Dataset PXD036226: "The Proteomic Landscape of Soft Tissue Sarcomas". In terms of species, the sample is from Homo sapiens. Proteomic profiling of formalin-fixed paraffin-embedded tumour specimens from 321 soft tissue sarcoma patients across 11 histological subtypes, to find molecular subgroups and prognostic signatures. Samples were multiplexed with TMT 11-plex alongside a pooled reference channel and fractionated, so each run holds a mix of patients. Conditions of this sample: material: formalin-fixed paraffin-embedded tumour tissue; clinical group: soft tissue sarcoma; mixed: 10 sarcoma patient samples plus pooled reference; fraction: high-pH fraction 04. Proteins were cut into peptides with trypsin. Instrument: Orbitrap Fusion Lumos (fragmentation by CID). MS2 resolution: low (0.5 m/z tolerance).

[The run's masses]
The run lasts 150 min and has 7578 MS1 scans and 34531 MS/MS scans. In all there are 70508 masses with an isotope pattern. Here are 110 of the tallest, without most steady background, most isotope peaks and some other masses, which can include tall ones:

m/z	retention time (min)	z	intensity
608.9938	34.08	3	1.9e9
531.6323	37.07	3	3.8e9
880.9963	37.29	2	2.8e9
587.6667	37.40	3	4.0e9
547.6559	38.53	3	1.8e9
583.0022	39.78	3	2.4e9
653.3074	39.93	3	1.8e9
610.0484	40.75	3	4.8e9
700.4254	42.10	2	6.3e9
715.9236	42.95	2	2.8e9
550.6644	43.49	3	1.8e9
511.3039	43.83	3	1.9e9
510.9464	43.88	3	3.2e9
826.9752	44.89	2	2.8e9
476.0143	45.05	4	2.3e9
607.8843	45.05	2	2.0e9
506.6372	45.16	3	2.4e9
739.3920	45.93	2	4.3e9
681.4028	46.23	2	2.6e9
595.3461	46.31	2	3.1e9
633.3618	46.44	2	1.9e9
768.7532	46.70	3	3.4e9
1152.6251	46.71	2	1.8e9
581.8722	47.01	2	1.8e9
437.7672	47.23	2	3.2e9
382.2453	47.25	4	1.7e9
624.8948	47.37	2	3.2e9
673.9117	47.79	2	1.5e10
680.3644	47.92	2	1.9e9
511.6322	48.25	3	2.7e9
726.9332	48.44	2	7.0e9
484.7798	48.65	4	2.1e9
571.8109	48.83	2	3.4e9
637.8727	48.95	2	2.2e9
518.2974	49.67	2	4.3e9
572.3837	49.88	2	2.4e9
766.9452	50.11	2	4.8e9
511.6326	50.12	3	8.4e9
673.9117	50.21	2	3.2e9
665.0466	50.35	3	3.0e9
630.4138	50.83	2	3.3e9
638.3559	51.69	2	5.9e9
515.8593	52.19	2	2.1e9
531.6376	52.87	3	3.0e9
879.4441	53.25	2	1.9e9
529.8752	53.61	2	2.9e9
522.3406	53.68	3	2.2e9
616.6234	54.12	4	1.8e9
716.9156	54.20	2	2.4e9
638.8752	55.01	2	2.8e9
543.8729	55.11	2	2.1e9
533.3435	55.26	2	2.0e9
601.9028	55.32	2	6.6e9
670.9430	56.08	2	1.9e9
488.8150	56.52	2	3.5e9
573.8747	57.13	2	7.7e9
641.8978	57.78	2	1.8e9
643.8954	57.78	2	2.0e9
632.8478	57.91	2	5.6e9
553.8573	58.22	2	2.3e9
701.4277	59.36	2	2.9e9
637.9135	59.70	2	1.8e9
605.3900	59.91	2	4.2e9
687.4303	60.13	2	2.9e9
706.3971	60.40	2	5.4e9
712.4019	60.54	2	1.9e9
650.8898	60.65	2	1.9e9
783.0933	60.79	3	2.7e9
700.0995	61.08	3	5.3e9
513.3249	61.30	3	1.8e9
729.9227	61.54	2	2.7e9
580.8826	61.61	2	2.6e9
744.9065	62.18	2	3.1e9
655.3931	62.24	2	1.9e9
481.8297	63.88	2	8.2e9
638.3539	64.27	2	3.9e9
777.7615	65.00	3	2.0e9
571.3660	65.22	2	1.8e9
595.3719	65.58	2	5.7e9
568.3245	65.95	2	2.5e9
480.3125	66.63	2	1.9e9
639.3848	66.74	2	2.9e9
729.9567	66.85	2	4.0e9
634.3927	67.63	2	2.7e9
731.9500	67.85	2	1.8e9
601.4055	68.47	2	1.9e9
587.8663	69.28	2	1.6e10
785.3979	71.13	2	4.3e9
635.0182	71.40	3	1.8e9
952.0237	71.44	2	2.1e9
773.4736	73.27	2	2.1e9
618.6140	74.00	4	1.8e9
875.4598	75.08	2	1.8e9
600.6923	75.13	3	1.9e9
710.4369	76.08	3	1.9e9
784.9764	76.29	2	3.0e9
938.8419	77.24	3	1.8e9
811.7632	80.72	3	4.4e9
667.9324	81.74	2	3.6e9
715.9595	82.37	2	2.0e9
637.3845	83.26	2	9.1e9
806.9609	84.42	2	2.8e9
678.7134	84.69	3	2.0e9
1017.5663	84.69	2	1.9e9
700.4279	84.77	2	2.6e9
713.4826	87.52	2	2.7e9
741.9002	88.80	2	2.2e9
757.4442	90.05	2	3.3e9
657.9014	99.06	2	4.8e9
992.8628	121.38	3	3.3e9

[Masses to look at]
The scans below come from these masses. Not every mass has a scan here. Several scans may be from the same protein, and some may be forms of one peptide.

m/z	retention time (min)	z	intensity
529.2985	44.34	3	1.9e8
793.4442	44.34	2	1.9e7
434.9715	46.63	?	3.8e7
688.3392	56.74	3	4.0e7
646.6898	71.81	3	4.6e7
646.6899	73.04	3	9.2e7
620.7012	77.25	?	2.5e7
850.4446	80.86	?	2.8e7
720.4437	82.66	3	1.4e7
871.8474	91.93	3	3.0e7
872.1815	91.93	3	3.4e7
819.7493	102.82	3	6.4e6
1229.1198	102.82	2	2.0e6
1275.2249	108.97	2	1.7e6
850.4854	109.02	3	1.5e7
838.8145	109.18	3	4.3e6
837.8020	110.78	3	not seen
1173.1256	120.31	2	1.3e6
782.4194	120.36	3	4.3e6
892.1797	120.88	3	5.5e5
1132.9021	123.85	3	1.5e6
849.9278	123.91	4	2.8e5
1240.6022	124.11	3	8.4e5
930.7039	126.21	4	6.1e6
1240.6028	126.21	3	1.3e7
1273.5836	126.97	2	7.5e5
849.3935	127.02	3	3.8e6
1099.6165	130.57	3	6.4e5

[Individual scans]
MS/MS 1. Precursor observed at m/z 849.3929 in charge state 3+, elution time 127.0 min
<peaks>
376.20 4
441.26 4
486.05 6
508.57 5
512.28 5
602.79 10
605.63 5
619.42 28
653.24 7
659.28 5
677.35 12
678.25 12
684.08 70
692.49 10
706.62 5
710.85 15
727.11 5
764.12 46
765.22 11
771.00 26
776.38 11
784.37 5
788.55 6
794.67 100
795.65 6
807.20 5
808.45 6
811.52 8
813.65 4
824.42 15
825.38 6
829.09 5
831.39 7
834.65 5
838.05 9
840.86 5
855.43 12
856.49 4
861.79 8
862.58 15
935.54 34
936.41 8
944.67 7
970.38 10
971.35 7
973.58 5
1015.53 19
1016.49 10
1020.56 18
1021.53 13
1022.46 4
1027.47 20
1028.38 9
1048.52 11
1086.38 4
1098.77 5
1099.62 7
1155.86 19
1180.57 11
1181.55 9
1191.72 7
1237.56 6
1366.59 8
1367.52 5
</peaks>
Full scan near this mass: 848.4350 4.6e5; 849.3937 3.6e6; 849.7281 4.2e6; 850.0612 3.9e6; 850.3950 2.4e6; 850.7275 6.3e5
Leading candidate: [+229.1629]-C[+57.0215]PC[+57.0215]C[+57.0215]YGPLEC[+57.0215]PVFPTELAF (confidence 0.90)
From: Collagen alpha-3(VI) chain (COL6A3, P12111)
Fragment ions:
619.42,b8^2+ or a3
659.28,y6-H2O
677.35,y6
684.08,b9^2+
764.12,b10^2+
807.20,b4
824.42,y7
825.38,y7 iso1
861.79,b12^2+
935.54,b13^2+
970.38,b5
971.35,b5 iso1
1020.56,y9
1021.53,y9 iso1
1027.47,b6
1028.38,b6 iso1
1155.86,b17^2+
1180.57,y10
1181.55,y10 iso1
1237.56,b8
1366.59,b9
1367.52,b9 iso1

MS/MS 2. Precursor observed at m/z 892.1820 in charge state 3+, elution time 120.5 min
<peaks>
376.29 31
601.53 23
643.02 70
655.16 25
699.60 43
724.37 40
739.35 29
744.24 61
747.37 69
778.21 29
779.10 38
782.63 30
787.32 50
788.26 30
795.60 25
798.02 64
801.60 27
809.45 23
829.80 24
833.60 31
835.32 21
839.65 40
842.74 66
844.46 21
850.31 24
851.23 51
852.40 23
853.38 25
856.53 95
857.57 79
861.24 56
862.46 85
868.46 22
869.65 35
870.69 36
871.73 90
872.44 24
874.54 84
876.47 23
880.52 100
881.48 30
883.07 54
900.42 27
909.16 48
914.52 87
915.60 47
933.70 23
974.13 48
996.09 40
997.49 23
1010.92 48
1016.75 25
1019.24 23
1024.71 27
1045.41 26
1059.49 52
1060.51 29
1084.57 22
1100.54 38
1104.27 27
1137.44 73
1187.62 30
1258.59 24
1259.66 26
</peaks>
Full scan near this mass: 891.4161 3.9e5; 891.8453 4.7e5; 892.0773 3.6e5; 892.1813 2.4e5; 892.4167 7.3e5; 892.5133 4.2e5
Leading candidate: [+229.1629]-DLPPSVHLLTLASWGPEMVLLR selected as M+1 (confidence 0.90)
From: Lysosomal alpha-mannosidase (MAN2B1, O00754)
Fragment ions:
601.53,b9^2+
739.35,b5
744.24,b12^2+
787.32,b13^2+
850.31,y15^2+
880.52,b14^2+
909.16,b15^2+
914.52,y8
915.60,y8 iso1
1100.54,y9
1137.44,b19^2+
1187.62,y10
1258.59,y11

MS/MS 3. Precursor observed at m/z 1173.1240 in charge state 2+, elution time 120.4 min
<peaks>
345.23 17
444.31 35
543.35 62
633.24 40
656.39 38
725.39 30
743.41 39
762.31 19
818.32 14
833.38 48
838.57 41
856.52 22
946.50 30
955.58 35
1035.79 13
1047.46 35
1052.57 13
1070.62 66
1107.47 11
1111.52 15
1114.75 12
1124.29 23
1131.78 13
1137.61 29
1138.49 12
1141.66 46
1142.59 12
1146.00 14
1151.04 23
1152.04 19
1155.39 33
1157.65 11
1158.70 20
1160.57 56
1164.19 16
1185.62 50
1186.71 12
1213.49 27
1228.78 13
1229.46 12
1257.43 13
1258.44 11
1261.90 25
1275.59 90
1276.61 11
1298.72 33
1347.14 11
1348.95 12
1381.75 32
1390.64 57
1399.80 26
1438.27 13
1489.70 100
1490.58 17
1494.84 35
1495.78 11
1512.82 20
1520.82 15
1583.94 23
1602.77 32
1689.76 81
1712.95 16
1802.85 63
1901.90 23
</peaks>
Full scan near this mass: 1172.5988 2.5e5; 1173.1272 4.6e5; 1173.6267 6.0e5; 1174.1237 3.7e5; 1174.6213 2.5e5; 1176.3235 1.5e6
Leading candidate: [+229.1629]-DVVLSIVN[+0.9840]DLTIAESNC[+57.0215]PR (confidence 0.99)
From: Collagen alpha-3(VI) chain (COL6A3, P12111)
Fragment ions:
345.23,b1
444.31,b2
543.35,b3
633.24,y5
656.39,b4
725.39,b5-H2O
743.41,b5
762.31,y6
833.38,y7
838.57,b6-H2O
856.52,b6
946.50,y8
955.58,b7
1047.46,y9
1052.57,b8-H2O
1070.62,b8
1157.65,a9
1160.57,y10
1164.19,prec-H2O^2+
1185.62,b9
1186.71,b9 iso1
1275.59,y11
1276.61,y11 iso1
1298.72,b10
1381.75,b11-H2O
1390.64,y12
1399.80,b11
1489.70,y13
1490.58,y13 iso1
1494.84,b12-H2O
1495.78,b12-H2O iso1
1512.82,b12
1583.94,b13
1602.77,y14
1689.76,y15
1712.95,b14
1802.85,y16
1901.90,y17

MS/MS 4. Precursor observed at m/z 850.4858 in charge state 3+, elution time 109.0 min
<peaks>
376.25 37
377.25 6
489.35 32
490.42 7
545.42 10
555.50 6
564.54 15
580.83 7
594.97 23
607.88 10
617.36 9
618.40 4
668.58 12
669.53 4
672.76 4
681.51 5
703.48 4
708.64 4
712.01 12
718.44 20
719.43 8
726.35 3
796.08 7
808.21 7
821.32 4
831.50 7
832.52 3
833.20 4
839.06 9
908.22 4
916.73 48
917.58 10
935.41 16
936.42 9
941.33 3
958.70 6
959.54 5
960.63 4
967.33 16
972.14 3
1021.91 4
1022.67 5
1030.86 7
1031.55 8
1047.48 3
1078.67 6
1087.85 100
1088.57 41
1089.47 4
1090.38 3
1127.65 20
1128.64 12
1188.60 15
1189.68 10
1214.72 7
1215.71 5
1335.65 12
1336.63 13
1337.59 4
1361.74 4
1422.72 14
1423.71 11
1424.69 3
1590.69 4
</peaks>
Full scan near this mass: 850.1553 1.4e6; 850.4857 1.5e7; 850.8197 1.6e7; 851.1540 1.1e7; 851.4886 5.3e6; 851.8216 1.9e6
Leading candidate: [+229.1629]-LWYENPGVFSPAQLTQIK[+229.1629] (confidence 0.99)
From: Peroxidasin homolog (PXDN, Q92626)
Fragment ions:
376.25,y1
377.25,y1 iso1
489.35,y2
490.42,y2 iso1
545.42,b7^2+
564.54,y8^2+
594.97,b8^2+
607.88,y9^2+
617.36,y3
618.40,y3 iso1
668.58,b9^2+
681.51,y10^2+
712.01,b10^2+
718.44,y4
719.43,y4 iso1
796.08,b12^2+
808.21,y13^2+
821.32,b4
831.50,y5
832.52,y5 iso1
916.73,b14^2+
935.41,b5
936.42,b5 iso1
967.33,b15^2+
1078.67,b17-H2O^2+
1087.85,b17^2+
1127.65,y8
1128.64,y8 iso1
1188.60,b8
1189.68,b8 iso1
1214.72,y9
1215.71,y9 iso1
1335.65,b9
1361.74,y10
1422.72,b10
1423.71,b10 iso1
1590.69,b12

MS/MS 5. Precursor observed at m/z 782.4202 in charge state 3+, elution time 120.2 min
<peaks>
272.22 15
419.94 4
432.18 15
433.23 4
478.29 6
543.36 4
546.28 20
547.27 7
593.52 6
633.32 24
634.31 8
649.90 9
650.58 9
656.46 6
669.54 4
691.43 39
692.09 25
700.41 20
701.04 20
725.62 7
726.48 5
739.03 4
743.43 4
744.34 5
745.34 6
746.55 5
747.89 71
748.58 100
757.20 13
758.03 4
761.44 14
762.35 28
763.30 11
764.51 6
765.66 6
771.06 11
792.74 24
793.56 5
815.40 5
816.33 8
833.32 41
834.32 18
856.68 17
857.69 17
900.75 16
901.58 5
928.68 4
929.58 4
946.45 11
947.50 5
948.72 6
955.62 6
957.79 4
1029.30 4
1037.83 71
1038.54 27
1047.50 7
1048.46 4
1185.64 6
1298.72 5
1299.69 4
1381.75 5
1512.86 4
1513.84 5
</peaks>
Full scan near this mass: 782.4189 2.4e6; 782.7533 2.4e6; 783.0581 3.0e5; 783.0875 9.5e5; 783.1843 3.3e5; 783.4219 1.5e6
Same neutral mass as scan 3, in a different charge state and at about the same time. The peaks in common include scan 3's b9, b10, b12, y5, y6, y7, y8 and y9.
Leading candidate: [+229.1629]-DVVLSIVN[+0.9840]DLTIAESNC[+57.0215]PR (confidence 0.95)
From: Collagen alpha-3(VI) chain (COL6A3, P12111)
Fragment ions:
272.22,y2
432.18,y3
433.23,y3 iso1
543.36,b3
546.28,y4
547.27,y4 iso1
593.52,b9^2+
633.32,y5
634.31,y5 iso1
649.90,b10^2+
656.46,b4
691.43,b11-H2O^2+
700.41,b11^2+
743.43,b5
744.34,y6-H2O
747.89,b12-H2O^2+
757.20,b12^2+
762.35,y6
763.30,y6 iso1
792.74,b13^2+
815.40,y7-H2O
816.33,y7-NH3
833.32,y7
834.32,y7 iso1
856.68,b6
900.75,b15^2+
946.45,y8
947.50,y8 iso1
948.72,b16-H2O^2+
955.62,b7
1037.83,b17^2+
1047.50,y9
1048.46,y9 iso1
1185.64,b9
1298.72,b10
1299.69,b10 iso1
1381.75,b11-H2O
1512.86,b12
1513.84,b12 iso1

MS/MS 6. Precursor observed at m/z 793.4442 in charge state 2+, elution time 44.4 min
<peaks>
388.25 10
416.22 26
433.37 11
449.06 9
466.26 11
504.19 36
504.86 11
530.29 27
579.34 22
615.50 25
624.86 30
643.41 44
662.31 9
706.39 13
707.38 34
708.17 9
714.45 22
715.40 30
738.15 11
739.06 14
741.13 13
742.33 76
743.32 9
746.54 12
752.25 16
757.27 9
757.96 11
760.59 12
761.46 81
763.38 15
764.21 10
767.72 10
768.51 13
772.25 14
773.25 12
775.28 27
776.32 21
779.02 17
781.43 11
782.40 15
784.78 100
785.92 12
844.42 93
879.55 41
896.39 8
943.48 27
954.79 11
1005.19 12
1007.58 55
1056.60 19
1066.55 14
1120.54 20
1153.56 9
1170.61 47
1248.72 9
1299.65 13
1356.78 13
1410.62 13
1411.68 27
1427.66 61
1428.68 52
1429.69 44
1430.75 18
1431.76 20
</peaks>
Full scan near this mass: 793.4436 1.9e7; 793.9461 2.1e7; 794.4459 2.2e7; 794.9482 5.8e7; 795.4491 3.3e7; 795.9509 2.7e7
Leading candidate: [+229.1629]-GENLVHQIQYR (confidence 0.99)
From: Scavenger receptor cysteine-rich type 1 protein M130 (CD163, Q86VB7)
Fragment ions:
388.25,a2
416.22,b2
466.26,y3
504.19,b7^2+
530.29,b3
579.34,y4
624.86,b9^2+
643.41,b4
706.39,b10^2+
707.38,y5
714.45,a5
742.33,b5
743.32,b5 iso1
784.78,prec-H2O^2+
844.42,y6
879.55,b6
943.48,y7
1007.58,b7
1056.60,y8
1120.54,b8
1153.56,y9-NH3
1170.61,y9
1248.72,b9
1299.65,y10
1411.68,b10

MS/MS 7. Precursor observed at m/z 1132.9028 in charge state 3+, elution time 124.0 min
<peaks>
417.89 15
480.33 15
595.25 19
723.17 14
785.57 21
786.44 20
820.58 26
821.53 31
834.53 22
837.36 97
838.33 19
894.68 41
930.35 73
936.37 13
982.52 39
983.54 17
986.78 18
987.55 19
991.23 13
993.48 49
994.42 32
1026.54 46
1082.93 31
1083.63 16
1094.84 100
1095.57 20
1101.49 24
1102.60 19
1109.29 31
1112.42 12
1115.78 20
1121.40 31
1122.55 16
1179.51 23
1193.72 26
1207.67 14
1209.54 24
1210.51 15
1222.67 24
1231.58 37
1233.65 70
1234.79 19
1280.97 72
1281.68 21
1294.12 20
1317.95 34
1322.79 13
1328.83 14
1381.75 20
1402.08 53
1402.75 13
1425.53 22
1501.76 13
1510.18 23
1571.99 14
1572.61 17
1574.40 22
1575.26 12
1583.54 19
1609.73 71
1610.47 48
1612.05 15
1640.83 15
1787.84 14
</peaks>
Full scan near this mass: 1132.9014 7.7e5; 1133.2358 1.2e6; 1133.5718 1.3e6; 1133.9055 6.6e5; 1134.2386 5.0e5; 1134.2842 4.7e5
Leading candidate: [+229.1629]-GPLEC[+57.0215]PVFPTELAFALDTSEGVNQDTFGR (confidence 0.90)
From: Collagen alpha-3(VI) chain (COL6A3, P12111)
Fragment ions:
480.33,y4
595.25,y5
785.57,b12^2+
837.36,y7
838.33,y7 iso1
894.68,b14^2+
930.35,b15^2+
936.37,y8
982.52,b7
983.54,b7 iso1
986.78,b16^2+
993.48,y9
994.42,y9 iso1
1094.84,b18^2+
1122.55,y10
1193.72,b20-H2O^2+
1209.54,y11
1210.51,y11 iso1
1231.58,b21^2+
1280.97,b22^2+
1328.83,b23-H2O^2+
1402.08,b24^2+
1425.53,y13
1510.18,b26^2+
1574.40,b27-H2O^2+
1583.54,b27^2+
1609.73,y15
1612.05,b28^2+
1640.83,b13
1787.84,b14

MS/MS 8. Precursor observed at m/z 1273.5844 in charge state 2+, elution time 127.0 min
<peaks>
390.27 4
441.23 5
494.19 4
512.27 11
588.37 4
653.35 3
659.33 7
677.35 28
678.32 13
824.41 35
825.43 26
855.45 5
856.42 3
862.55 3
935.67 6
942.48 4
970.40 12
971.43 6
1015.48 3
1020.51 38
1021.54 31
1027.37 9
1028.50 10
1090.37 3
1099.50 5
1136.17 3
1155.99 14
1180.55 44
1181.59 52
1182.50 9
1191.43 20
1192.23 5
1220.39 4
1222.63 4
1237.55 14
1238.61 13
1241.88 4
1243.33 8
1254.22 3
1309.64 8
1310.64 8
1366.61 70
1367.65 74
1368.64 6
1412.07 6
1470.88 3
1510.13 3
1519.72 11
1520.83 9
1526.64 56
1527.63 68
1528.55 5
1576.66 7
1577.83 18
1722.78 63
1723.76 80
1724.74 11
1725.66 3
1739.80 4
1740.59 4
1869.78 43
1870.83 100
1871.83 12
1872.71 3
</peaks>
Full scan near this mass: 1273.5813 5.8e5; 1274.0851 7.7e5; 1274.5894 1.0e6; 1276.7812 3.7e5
The same neutral mass as scan 1, at another charge and at about the same time. Shared peaks include that scan's b5, b6, b8, b9, y6, y7, y9 and y10.
Leading candidate: [+229.1629]-C[+57.0215]PC[+57.0215]C[+57.0215]YGPLEC[+57.0215]PVFPTELAF (confidence 0.99)
From: Collagen alpha-3(VI) chain (COL6A3, P12111)
Fragment ions:
390.27,b1
659.33,y6-H2O
677.35,y6
678.32,y6 iso1
824.41,y7
942.48,a5
970.40,b5
971.43,b5 iso1
1020.51,y9
1021.54,y9 iso1
1027.37,b6
1180.55,y10
1237.55,b8
1238.61,b8 iso1
1309.64,y11
1310.64,y11 iso1
1366.61,b9
1367.65,b9 iso1
1519.72,y13
1520.83,y13 iso1
1526.64,b10
1576.66,y14
1722.78,b12
1723.76,b12 iso1
1739.80,y15
1869.78,b13

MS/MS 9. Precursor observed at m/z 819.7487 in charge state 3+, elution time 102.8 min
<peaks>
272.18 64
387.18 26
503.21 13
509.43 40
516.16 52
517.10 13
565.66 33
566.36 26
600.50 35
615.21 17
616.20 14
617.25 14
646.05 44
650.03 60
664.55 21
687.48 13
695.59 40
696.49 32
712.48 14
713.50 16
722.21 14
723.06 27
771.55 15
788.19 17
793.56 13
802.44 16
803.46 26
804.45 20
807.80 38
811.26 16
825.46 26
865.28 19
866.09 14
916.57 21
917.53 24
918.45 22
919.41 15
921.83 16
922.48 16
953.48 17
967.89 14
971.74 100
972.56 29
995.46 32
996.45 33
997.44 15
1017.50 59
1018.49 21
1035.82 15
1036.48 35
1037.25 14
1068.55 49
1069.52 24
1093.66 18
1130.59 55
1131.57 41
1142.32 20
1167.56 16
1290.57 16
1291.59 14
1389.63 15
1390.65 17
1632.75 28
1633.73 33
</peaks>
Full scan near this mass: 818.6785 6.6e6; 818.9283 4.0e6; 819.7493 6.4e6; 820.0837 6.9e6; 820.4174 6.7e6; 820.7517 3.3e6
Leading candidate: [+229.1629]-NLC[+57.0215]WDVLC[+57.0215]VDQPLVEDPR (confidence 0.99)
From: Lysosomal alpha-mannosidase (MAN2B1, O00754)
Fragment ions:
272.18,y2
387.18,y3
509.43,b6^2+
516.16,y4
517.10,y4 iso1
615.21,y5
646.05,b8^2+
664.55,y11^2+
695.59,b9^2+
803.46,b4
807.80,b11-H2O^2+
825.46,y7
865.28,b12^2+
921.83,b13^2+
953.48,y8
971.74,b14^2+
1017.50,b6
1018.49,b6 iso1
1036.48,b15^2+
1068.55,y9
1069.52,y9 iso1
1093.66,b16^2+
1130.59,b7
1131.57,b7 iso1
1142.32,b17^2+
1167.56,y10
1290.57,b8
1291.59,b8 iso1
1389.63,b9
1632.75,b11
1633.73,b11 iso1

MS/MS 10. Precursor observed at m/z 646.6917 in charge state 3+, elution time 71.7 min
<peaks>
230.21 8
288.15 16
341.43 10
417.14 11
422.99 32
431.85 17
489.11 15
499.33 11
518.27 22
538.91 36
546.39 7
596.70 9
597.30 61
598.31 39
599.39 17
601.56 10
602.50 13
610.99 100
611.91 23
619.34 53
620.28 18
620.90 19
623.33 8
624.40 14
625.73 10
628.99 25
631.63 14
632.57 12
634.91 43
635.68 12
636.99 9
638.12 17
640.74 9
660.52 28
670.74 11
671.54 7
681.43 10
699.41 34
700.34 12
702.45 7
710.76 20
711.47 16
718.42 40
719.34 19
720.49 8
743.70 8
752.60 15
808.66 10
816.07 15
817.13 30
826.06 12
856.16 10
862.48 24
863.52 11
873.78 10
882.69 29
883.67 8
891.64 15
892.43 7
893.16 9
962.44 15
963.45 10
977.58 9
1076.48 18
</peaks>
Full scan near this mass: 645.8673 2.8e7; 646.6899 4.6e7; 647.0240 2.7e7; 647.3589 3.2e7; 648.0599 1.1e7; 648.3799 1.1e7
Leading candidate: [+229.1629]-VAVVTYN[+0.9840]NEVTTEIR (confidence 0.70); [+229.1629]-VAVVTYNN[+0.9840]EVTTEIR (confidence 0.30)
Same sequence; the site is what is uncertain.
From: Collagen alpha-3(VI) chain (COL6A3, P12111)
Fragment ions, assuming the first:
288.15,y2
417.14,y3
499.33,b3
518.27,y4
538.91,y9^2+
546.39,b8^2+
610.99,b9^2+
619.34,y5
640.74,prec-H2O^3+
660.52,b10^2+
670.74,y11^2+
681.43,b5-H2O
699.41,b5
710.76,b11^2+
718.42,y6
719.34,y6 iso1
752.60,b12-H2O^2+
817.13,b13-H2O^2+
826.06,b13^2+
862.48,b6
863.52,b6 iso1
882.69,b14^2+
977.58,b7
1076.48,y9

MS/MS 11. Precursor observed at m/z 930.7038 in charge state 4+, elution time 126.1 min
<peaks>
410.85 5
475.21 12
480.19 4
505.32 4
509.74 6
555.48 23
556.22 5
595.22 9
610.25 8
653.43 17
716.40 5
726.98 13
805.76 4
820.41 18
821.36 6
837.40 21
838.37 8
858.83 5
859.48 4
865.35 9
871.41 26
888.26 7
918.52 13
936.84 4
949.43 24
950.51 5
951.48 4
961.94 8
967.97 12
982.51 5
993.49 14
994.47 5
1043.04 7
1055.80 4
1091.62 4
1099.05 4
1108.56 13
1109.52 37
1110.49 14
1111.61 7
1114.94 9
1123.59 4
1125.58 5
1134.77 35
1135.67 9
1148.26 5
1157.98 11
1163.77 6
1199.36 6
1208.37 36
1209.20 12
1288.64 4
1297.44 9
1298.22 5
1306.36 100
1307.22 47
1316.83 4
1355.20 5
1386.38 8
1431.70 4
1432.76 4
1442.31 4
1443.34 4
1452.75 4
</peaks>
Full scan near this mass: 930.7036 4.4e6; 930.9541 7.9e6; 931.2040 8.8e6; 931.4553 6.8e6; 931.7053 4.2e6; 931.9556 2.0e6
Against scan 7, the neutral mass is about 323.10 Da heavier. Shared peaks include scan 7's y4, y5, y7 and y9. Shifted by that mass, divided by the ion's charge: that scan's b16^2+ to 1148.26 (b18^2+ here).
Leading candidate: [+229.1629]-C[+57.0215]YGPLEC[+57.0215]PVFPTELAFALDTSEGVNQDTFGR (confidence 0.90)
From: Collagen alpha-3(VI) chain (COL6A3, P12111)
Fragment ions:
475.21,b6^2+
480.19,y4
555.48,b7^2+
595.22,y5
610.25,b3
653.43,b9^2+
726.98,b10^2+
820.41,b5
821.36,b5 iso1
837.40,y7
838.37,y7 iso1
918.52,y8-H2O
949.43,b6
950.51,b6 iso1
961.94,y18-H2O^2+
982.51,b15^2+
993.49,y9
994.47,y9 iso1
1109.52,b7
1110.49,b7 iso1
1125.58,y21-H2O^2+
1134.77,y21^2+
1148.26,b18^2+
1208.37,y22^2+
1306.36,y24^2+
1355.20,b22-H2O^2+
1386.38,y25^2+
1452.75,b10

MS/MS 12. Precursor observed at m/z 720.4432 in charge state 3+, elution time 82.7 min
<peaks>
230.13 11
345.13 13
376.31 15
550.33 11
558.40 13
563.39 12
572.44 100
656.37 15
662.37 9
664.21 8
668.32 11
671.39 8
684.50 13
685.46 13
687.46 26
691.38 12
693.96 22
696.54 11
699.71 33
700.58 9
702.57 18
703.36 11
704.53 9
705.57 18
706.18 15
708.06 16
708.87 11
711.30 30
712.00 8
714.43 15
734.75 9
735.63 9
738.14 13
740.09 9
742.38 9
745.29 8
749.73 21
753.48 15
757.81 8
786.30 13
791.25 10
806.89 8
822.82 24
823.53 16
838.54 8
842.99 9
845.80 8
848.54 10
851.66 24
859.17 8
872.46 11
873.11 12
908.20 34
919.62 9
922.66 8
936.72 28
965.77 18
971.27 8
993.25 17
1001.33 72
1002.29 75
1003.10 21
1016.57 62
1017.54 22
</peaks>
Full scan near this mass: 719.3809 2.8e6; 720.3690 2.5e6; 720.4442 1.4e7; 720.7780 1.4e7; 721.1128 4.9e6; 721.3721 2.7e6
Leading candidate: [+229.1629]-DINITK[+229.1629]PASVFVQLR (confidence 0.99)
From: Nuclear factor NF-kappa-B p105 subunit (NFKB1, P19838)
Fragment ions:
345.13,b1
572.44,b3 or b6^2+
656.37,b8^2+
662.37,y5
685.46,b4
687.46,y10^2+
699.71,b9^2+
738.14,y11^2+
749.73,b10^2+
848.54,y7
851.66,y13^2+
872.46,b12^2+
908.20,y14^2+
919.62,y8
936.72,b13^2+
993.25,b14^2+
1016.57,y9
1017.54,y9 iso1

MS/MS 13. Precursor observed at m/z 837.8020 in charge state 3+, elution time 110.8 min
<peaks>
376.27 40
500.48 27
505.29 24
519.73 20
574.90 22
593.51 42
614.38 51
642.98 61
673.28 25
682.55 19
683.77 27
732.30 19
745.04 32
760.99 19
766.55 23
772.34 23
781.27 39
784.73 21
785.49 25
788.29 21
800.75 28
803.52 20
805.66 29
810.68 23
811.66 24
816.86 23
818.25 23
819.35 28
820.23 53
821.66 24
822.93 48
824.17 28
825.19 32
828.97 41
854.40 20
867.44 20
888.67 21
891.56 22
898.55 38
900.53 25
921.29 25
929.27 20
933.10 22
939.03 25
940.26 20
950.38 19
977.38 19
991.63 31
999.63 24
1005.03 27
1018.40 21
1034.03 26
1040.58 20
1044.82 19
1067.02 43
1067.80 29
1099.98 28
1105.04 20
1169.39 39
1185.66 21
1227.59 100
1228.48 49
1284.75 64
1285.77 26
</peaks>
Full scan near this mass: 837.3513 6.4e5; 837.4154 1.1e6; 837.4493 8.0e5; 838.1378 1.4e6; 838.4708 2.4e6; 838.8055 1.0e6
Leading candidate: [+229.1629]-IVVLMLTGEVPEQQLEEAQR (confidence 0.90)
From: Collagen alpha-3(VI) chain (COL6A3, P12111)
Fragment ions:
614.38,y10^2+
642.98,b10^2+
682.55,b11-H2O^2+
785.49,b5
820.23,b13^2+
898.55,b6
999.63,b7
1005.03,b16^2+
1105.04,b18^2+
1169.39,b19^2+
1185.66,b9
1227.59,y10
1228.48,y10 iso1
1284.75,b10
1285.77,b10 iso1

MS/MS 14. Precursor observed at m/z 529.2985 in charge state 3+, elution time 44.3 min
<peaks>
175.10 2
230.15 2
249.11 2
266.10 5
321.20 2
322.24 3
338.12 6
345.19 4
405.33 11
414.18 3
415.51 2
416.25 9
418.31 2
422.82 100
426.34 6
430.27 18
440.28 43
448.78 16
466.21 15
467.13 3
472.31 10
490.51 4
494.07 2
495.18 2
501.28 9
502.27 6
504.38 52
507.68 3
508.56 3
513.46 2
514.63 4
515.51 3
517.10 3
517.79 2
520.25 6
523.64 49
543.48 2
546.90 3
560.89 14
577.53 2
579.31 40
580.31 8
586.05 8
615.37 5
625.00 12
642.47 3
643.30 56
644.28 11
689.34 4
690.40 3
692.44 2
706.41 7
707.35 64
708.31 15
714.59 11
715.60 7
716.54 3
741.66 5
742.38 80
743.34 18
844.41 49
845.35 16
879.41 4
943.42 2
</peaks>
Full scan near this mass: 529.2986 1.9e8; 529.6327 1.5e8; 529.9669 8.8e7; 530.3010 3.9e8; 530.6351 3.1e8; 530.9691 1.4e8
The same neutral mass as scan 6, in a different charge state and at about the same time. The peaks in common include scan 6's b7^2+, b9^2+, b10^2+, y3, y4, y5, y6 and y7.
Leading candidate: [+229.1629]-GENLVHQIQYR (confidence 0.99)
From: Scavenger receptor cysteine-rich type 1 protein M130 (CD163, Q86VB7)
Fragment ions:
175.10,y1
338.12,y2
416.25,b2
422.82,y6^2+
440.28,b6^2+
466.21,y3
467.13,y3 iso1
472.31,y7^2+
504.38,b7^2+
523.64,prec-H2O^3+
560.89,b8^2+
579.31,y4
580.31,y4 iso1
625.00,b9^2+
643.30,b4
644.28,b4 iso1
706.41,b10^2+
707.35,y5
708.31,y5 iso1
742.38,b5
743.34,b5 iso1
844.41,y6
845.35,y6 iso1
879.41,b6
943.42,y7

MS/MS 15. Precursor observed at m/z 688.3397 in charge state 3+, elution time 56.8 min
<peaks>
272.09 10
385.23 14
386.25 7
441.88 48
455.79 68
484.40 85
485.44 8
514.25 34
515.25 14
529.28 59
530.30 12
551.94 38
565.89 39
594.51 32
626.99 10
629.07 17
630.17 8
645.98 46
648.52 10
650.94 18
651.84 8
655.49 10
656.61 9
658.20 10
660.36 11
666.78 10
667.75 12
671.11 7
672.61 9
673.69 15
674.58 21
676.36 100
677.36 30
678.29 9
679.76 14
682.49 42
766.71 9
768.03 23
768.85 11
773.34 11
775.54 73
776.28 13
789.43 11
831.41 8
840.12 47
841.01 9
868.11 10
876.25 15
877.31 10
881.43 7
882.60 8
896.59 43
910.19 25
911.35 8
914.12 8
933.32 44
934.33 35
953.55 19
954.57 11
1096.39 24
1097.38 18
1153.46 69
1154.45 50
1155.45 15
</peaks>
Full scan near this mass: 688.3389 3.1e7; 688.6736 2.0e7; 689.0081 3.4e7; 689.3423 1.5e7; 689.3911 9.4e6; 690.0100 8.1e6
Leading candidate: [+229.1629]-VAEFPHGYGSC[+57.0215]DEIPR (confidence 0.99)
From: Peroxidasin homolog (PXDN, Q92626)
Fragment ions:
272.09,y2
385.23,y3
455.79,b6^2+
484.40,b7^2+
514.25,y4
515.25,y4 iso1
529.28,b3
530.30,b3 iso1
565.89,b8^2+
594.51,b9^2+
645.98,y11^2+
676.36,b4
677.36,b4 iso1
682.49,prec-H2O^3+
768.03,y13^2+
773.34,b5
775.54,b12^2+
789.43,y6
840.12,b13^2+
868.11,y15^2+
876.25,y7
877.31,y7 iso1
896.59,b14^2+
933.32,y8
1096.39,y9
1097.38,y9 iso1
1153.46,y10
1154.45,y10 iso1

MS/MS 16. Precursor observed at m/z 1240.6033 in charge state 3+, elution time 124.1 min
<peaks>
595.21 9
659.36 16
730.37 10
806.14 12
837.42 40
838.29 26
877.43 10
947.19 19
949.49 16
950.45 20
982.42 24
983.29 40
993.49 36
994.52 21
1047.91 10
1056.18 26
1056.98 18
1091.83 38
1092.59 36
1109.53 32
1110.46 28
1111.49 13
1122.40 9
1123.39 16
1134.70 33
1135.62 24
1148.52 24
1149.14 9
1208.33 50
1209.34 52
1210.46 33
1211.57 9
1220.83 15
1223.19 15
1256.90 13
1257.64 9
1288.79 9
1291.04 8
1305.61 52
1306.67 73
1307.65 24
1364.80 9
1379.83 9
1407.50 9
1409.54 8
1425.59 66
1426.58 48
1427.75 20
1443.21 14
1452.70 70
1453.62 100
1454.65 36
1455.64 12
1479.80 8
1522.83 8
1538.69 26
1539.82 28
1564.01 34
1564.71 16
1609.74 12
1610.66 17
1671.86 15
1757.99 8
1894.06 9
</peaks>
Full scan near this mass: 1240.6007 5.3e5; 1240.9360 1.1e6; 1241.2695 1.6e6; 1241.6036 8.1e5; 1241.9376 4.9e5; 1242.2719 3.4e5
Same neutral mass as scan 11, in a different charge state, but 2 min earlier. Recurring here: scan 11's b10, b15^2+, b18^2+, y5, y7, y9, y21^2+ and y22^2+.
Leading candidate: [+229.1629]-C[+57.0215]YGPLEC[+57.0215]PVFPTELAFALDTSEGVNQDTFGR (confidence 0.90)
From: Collagen alpha-3(VI) chain (COL6A3, P12111)
Fragment ions:
595.21,y5
837.42,y7
838.29,y7 iso1
947.19,b14^2+
949.49,b6
982.42,b15^2+
993.49,y9
994.52,y9 iso1
1056.18,b16^2+
1091.83,b17^2+
1109.53,b7
1110.46,b7 iso1
1122.40,y10
1134.70,y21^2+
1148.52,b18^2+
1208.33,y22^2+
1257.64,y23^2+
1305.61,b9
1425.59,y13
1426.58,y13 iso1
1452.70,b10
1538.69,y14
1539.82,y14 iso1
1609.74,y15

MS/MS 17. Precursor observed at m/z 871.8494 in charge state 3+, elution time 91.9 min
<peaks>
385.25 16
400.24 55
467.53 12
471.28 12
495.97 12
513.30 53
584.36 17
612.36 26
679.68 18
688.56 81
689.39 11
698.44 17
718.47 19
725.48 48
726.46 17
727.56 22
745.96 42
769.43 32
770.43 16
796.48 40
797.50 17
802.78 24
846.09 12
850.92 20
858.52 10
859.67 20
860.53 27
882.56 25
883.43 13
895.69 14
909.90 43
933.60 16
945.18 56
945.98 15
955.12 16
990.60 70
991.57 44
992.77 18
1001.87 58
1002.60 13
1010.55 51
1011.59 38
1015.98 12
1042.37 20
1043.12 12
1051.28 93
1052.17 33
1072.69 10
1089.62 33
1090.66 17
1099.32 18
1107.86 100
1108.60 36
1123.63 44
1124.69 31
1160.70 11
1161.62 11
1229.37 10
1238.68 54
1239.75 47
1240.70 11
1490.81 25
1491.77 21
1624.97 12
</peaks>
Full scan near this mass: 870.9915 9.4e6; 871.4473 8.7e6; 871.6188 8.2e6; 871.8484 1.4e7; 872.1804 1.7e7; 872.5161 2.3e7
Leading candidate: [+229.1629]-QLINALQIN[+0.9840]NTAVGHALVLPAGR (confidence 0.95)
From: Collagen alpha-3(VI) chain (COL6A3, P12111)
Fragment ions:
385.25,b5^2+
400.24,y4
467.53,y9^2+
471.28,b2
495.97,y10^2+
513.30,y5
584.36,b3
612.36,y6
688.56,y14^2+
698.44,b4
718.47,b11-H2O^2+
725.48,y7
726.46,y7 iso1
727.56,b11^2+
745.96,y15^2+
769.43,b5
770.43,b5 iso1
796.48,y8
797.50,y8 iso1
802.78,y16^2+
882.56,b6
883.43,b6 iso1
909.90,b15^2+
933.60,y9
945.18,b16^2+
990.60,y10
991.57,y10 iso1
1001.87,b17^2+
1010.55,b7
1011.59,b7 iso1
1015.98,y20^2+
1051.28,b18^2+
1089.62,y11
1090.66,y11 iso1
1107.86,b19^2+
1123.63,b8
1124.69,b8 iso1
1160.70,y12
1238.68,b9
1239.75,b9 iso1
1490.81,y15
1491.77,y15 iso1

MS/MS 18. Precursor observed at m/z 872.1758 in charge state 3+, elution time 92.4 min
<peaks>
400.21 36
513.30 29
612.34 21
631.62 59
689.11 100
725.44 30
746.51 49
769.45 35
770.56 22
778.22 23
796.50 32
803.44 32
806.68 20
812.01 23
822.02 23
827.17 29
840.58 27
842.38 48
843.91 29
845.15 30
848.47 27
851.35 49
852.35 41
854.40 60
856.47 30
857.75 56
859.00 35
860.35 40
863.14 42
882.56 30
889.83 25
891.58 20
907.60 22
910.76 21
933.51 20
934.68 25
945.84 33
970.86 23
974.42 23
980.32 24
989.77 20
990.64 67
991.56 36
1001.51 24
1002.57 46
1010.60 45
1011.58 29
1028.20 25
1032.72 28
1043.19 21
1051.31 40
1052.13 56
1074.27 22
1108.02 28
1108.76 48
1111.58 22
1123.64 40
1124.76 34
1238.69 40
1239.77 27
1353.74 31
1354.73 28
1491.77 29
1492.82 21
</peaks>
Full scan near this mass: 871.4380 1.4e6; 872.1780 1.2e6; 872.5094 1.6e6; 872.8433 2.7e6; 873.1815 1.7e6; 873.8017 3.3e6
Against scan 17, this peptide measures about 0.98 Da heavier. The peaks in common include scan 17's b19^2+, y4, y5, y6, y7, y8, y9 and y10.
Leading candidate: [+229.1629]-QLINALQIN[+0.9840]N[+0.9840]TAVGHALVLPAGR (confidence 0.95)
From: Collagen alpha-3(VI) chain (COL6A3, P12111)
Fragment ions:
400.21,y4
513.30,y5
612.34,y6
631.62,y13^2+
689.11,y14^2+
725.44,y7
746.51,y15^2+
769.45,b5
770.56,b5 iso1
796.50,y8
882.56,b6
933.51,y9
945.84,b16^2+
990.64,y10
991.56,y10 iso1
1010.60,b7
1011.58,b7 iso1
1108.02,b19^2+
1123.64,b8
1124.76,b8 iso1
1238.69,b9
1239.77,b9 iso1
1353.74,b10
1354.73,b10 iso1
1491.77,y15
1492.82,y15 iso1

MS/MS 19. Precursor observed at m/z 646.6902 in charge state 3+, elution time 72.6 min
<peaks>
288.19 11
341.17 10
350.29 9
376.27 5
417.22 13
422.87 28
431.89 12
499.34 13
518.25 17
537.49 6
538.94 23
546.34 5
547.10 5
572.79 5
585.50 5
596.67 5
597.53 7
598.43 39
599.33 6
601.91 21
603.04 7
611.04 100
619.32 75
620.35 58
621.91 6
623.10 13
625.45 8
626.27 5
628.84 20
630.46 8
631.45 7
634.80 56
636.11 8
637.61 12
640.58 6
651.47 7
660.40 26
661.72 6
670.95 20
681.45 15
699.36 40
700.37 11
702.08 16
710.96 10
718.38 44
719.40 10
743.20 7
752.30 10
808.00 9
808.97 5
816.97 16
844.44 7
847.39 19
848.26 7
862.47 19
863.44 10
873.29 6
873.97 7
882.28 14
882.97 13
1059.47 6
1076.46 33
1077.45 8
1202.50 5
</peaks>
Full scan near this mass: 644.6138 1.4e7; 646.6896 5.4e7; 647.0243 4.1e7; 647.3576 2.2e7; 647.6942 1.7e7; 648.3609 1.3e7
Leading candidate: [+229.1629]-VAVVTYNN[+0.9840]EVTTEIR (confidence 0.65); [+229.1629]-VAVVTYN[+0.9840]NEVTTEIR (confidence 0.30)
Same sequence; the site is what is uncertain.
From: Collagen alpha-3(VI) chain (COL6A3, P12111)
Fragment ions, assuming the first:
288.19,y2
350.29,b5^2+
417.22,y3
431.89,b6^2+
499.34,b3
518.25,y4
538.94,y9^2+
546.34,b8^2+
598.43,b4
599.33,b4 iso1
601.91,b9-H2O^2+
611.04,b9^2+
619.32,y5
651.47,b10-H2O^2+
660.40,b10^2+
670.95,y11^2+
681.45,b5-H2O
699.36,b5
702.08,b11-H2O^2+
710.96,b11^2+
718.38,y6
719.40,y6 iso1
816.97,b13-H2O^2+
844.44,b6-H2O
847.39,y7
848.26,y7 iso1
862.47,b6
863.44,b6 iso1
1059.47,y9-NH3
1076.46,y9
1077.45,y9 iso1
1202.50,b9-H2O

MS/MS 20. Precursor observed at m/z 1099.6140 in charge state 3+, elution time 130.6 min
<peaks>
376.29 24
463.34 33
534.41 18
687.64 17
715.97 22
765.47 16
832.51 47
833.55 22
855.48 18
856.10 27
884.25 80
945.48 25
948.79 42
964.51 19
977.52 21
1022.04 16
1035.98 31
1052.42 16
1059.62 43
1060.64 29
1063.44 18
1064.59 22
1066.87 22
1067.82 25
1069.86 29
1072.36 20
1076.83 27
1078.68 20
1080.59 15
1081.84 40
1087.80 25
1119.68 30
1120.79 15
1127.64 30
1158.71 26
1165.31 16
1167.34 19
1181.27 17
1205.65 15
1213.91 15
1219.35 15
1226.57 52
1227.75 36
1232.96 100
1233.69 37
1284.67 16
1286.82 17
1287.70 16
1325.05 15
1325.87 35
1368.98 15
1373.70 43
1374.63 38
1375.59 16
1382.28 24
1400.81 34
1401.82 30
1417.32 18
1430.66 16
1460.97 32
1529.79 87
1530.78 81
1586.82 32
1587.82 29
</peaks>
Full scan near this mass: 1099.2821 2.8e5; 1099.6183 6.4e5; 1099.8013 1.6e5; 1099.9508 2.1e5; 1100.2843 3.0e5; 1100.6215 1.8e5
Leading candidate: [+229.1629]-EDYLDVYVFGVGPLVNQVNINALASK[+229.1629] selected as M+1 (confidence 0.45); [+229.1629]-EDYLDVYVFGVGPLVN[+0.9840]QVNINALASK[+229.1629] (confidence 0.40); [+229.1629]-EDYLDVYVFGVGPLVNQ[+0.9840]VNINALASK[+229.1629] (confidence 0.10)
The 1 Da shift has two readings: isotope or deamidation.
From: Complement factor B (CFB, P00751)
Fragment ions, assuming the first:
376.29,y1
463.34,y2
534.41,y3
832.51,y6
833.55,y6 iso1
855.48,y14^2+
884.25,y15^2+
945.48,y7
948.79,b15^2+
964.51,b6
1035.98,y18^2+
1059.62,y8
1060.64,y8 iso1
1069.86,b17^2+
1127.64,b7
1158.71,y9
1226.57,b8
1227.75,b8 iso1
1232.96,b20^2+
1286.82,y10
1287.70,y10 iso1
1373.70,b9
1374.63,b9 iso1
1400.81,y11
1401.82,y11 iso1
1417.32,b24^2+
1430.66,b10
1460.97,b25^2+
1529.79,b11
1530.78,b11 iso1
1586.82,b12
1587.82,b12 iso1

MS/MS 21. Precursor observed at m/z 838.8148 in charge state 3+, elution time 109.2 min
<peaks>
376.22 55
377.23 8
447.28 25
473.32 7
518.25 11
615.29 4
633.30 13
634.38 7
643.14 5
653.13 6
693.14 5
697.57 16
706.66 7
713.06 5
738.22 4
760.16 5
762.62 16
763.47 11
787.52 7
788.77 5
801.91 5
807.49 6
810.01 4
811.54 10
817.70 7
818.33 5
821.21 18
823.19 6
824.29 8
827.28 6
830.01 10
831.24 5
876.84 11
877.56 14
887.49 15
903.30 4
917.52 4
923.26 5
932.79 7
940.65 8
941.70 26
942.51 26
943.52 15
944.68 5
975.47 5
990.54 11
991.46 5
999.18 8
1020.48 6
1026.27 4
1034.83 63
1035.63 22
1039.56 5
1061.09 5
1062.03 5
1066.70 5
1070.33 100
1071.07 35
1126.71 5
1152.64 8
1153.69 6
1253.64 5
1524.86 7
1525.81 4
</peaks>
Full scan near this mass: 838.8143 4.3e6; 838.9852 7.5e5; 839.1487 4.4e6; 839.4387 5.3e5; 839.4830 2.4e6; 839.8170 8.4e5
Leading candidate: [+229.1629]-ILNN[+0.9840]SGLPITSAIDLEDAAK[+229.1629] (confidence 0.50); [+229.1629]-ILN[+0.9840]NSGLPITSAIDLEDAAK[+229.1629] (confidence 0.45)
Same sequence; the site is what is uncertain.
From: Succinate--CoA ligase [GDP-forming] subunit beta, mitochondrial (SUCLG2, Q96I99)
Fragment ions, assuming the first:
376.22,y1
377.23,y1 iso1
447.28,y2
518.25,y3
615.29,y4-H2O
633.30,y4
634.38,y4 iso1
697.57,b12-H2O^2+
811.54,b14-H2O^2+ or b6-H2O
876.84,b15^2+
941.70,b16^2+
990.54,y7
991.46,y7 iso1
999.18,b17^2+
1034.83,b18^2+
1039.56,b8
1061.09,b19-H2O^2+
1070.33,b19^2+
1152.64,b9
1153.69,b9 iso1
1253.64,b10
1524.86,b13
1525.81,b13 iso1

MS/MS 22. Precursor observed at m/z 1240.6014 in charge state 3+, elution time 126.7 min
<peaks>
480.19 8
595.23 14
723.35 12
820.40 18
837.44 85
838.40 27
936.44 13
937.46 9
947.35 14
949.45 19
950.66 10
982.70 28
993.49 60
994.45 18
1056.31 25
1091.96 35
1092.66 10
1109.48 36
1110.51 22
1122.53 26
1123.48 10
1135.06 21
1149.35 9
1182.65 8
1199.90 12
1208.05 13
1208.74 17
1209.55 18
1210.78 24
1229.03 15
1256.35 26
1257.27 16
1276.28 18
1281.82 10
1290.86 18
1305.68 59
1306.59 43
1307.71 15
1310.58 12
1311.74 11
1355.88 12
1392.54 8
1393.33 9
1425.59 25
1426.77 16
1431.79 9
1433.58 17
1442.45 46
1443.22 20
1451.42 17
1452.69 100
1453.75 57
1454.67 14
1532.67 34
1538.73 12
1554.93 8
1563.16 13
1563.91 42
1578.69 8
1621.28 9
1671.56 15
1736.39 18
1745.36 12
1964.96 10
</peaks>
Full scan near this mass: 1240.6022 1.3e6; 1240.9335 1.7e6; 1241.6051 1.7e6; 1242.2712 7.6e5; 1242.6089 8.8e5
The same neutral mass as scan 11, in a different charge state. Shared peaks include that scan's b7, b10, b15^2+, y4, y5, y7, y9 and y22^2+.
Leading candidate: [+229.1629]-C[+57.0215]YGPLEC[+57.0215]PVFPTELAFALDTSEGVNQDTFGR (confidence 0.99)
From: Collagen alpha-3(VI) chain (COL6A3, P12111)
Fragment ions:
480.19,y4
595.23,y5
723.35,y6
820.40,b5
837.44,y7
838.40,y7 iso1
936.44,y8
937.46,y8 iso1
949.45,b6
982.70,b15^2+
993.49,y9
994.45,y9 iso1
1056.31,b16^2+
1091.96,b17^2+
1109.48,b7
1110.51,b7 iso1
1122.53,y10
1123.48,y10 iso1
1208.05,y22^2+
1209.55,y11
1256.35,b20^2+
1290.86,b21-H2O^2+
1305.68,b9
1306.59,b9 iso1
1310.58,y12
1311.74,y12 iso1
1392.54,b23^2+
1425.59,y13
1426.77,y13 iso1
1442.45,b24^2+
1452.69,b10
1453.75,b10 iso1
1538.73,y14
1563.16,b26^2+
1671.56,b28^2+

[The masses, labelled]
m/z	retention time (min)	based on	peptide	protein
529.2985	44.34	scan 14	[+229.1629]-GENLVHQIQYR	CD163
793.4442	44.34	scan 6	[+229.1629]-GENLVHQIQYR	CD163
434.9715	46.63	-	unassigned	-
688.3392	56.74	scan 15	[+229.1629]-VAEFPHGYGSC[+57.0215]DEIPR	PXDN
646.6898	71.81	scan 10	[+229.1629]-VAVVTYN[+0.9840]NEVTTEIR (site uncertain)	COL6A3
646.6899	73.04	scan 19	[+229.1629]-VAVVTYNN[+0.9840]EVTTEIR (site uncertain)	COL6A3
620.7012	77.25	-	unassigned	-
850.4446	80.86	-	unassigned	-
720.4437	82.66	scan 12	[+229.1629]-DINITK[+229.1629]PASVFVQLR	NFKB1
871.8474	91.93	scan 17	[+229.1629]-QLINALQIN[+0.9840]NTAVGHALVLPAGR	COL6A3
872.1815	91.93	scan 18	[+229.1629]-QLINALQIN[+0.9840]N[+0.9840]TAVGHALVLPAGR	COL6A3
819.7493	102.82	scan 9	[+229.1629]-NLC[+57.0215]WDVLC[+57.0215]VDQPLVEDPR	MAN2B1
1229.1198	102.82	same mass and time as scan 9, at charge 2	[+229.1629]-NLC[+57.0215]WDVLC[+57.0215]VDQPLVEDPR	MAN2B1
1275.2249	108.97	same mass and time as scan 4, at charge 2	[+229.1629]-LWYENPGVFSPAQLTQIK[+229.1629]	PXDN
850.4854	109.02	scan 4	[+229.1629]-LWYENPGVFSPAQLTQIK[+229.1629]	PXDN
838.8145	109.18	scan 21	[+229.1629]-ILNN[+0.9840]SGLPITSAIDLEDAAK[+229.1629] (site uncertain)	SUCLG2
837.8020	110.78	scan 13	[+229.1629]-IVVLMLTGEVPEQQLEEAQR	COL6A3
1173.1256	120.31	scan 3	[+229.1629]-DVVLSIVN[+0.9840]DLTIAESNC[+57.0215]PR	COL6A3
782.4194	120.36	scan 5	[+229.1629]-DVVLSIVN[+0.9840]DLTIAESNC[+57.0215]PR	COL6A3
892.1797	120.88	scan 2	[+229.1629]-DLPPSVHLLTLASWGPEMVLLR selected as M+1	MAN2B1
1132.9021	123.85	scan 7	[+229.1629]-GPLEC[+57.0215]PVFPTELAFALDTSEGVNQDTFGR	COL6A3
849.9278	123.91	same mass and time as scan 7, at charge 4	[+229.1629]-GPLEC[+57.0215]PVFPTELAFALDTSEGVNQDTFGR	COL6A3
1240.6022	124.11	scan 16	[+229.1629]-C[+57.0215]YGPLEC[+57.0215]PVFPTELAFALDTSEGVNQDTFGR	COL6A3
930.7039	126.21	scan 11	[+229.1629]-C[+57.0215]YGPLEC[+57.0215]PVFPTELAFALDTSEGVNQDTFGR	COL6A3
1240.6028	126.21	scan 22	[+229.1629]-C[+57.0215]YGPLEC[+57.0215]PVFPTELAFALDTSEGVNQDTFGR	COL6A3
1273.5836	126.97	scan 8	[+229.1629]-C[+57.0215]PC[+57.0215]C[+57.0215]YGPLEC[+57.0215]PVFPTELAF	COL6A3
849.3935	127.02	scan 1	[+229.1629]-C[+57.0215]PC[+57.0215]C[+57.0215]YGPLEC[+57.0215]PVFPTELAF	COL6A3
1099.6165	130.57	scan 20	[+229.1629]-EDYLDVYVFGVGPLVNQVNINALASK[+229.1629] selected as M+1 (uncertain)	CFB

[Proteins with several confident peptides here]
- Scans 1, 3, 5, 7, 8, 10, 11, 13, 16, 17, 18, 19 and 22: 7 peptides of Collagen alpha-3(VI) chain (COL6A3, P12111). These scans cover residues 2387-2420, 2423-2441, 2445-2459, 2550-2572 and 2738-2757 of its 3177 residues.
- Scans 2 and 9: 2 peptides of Lysosomal alpha-mannosidase (MAN2B1, O00754). These scans cover residues 266-283 and 895-916 of its 1011 residues.
- Scans 4 and 15: 2 peptides of Peroxidasin homolog (PXDN, Q92626). These scans cover residues 1249-1266 and 1291-1306 of its 1479 residues.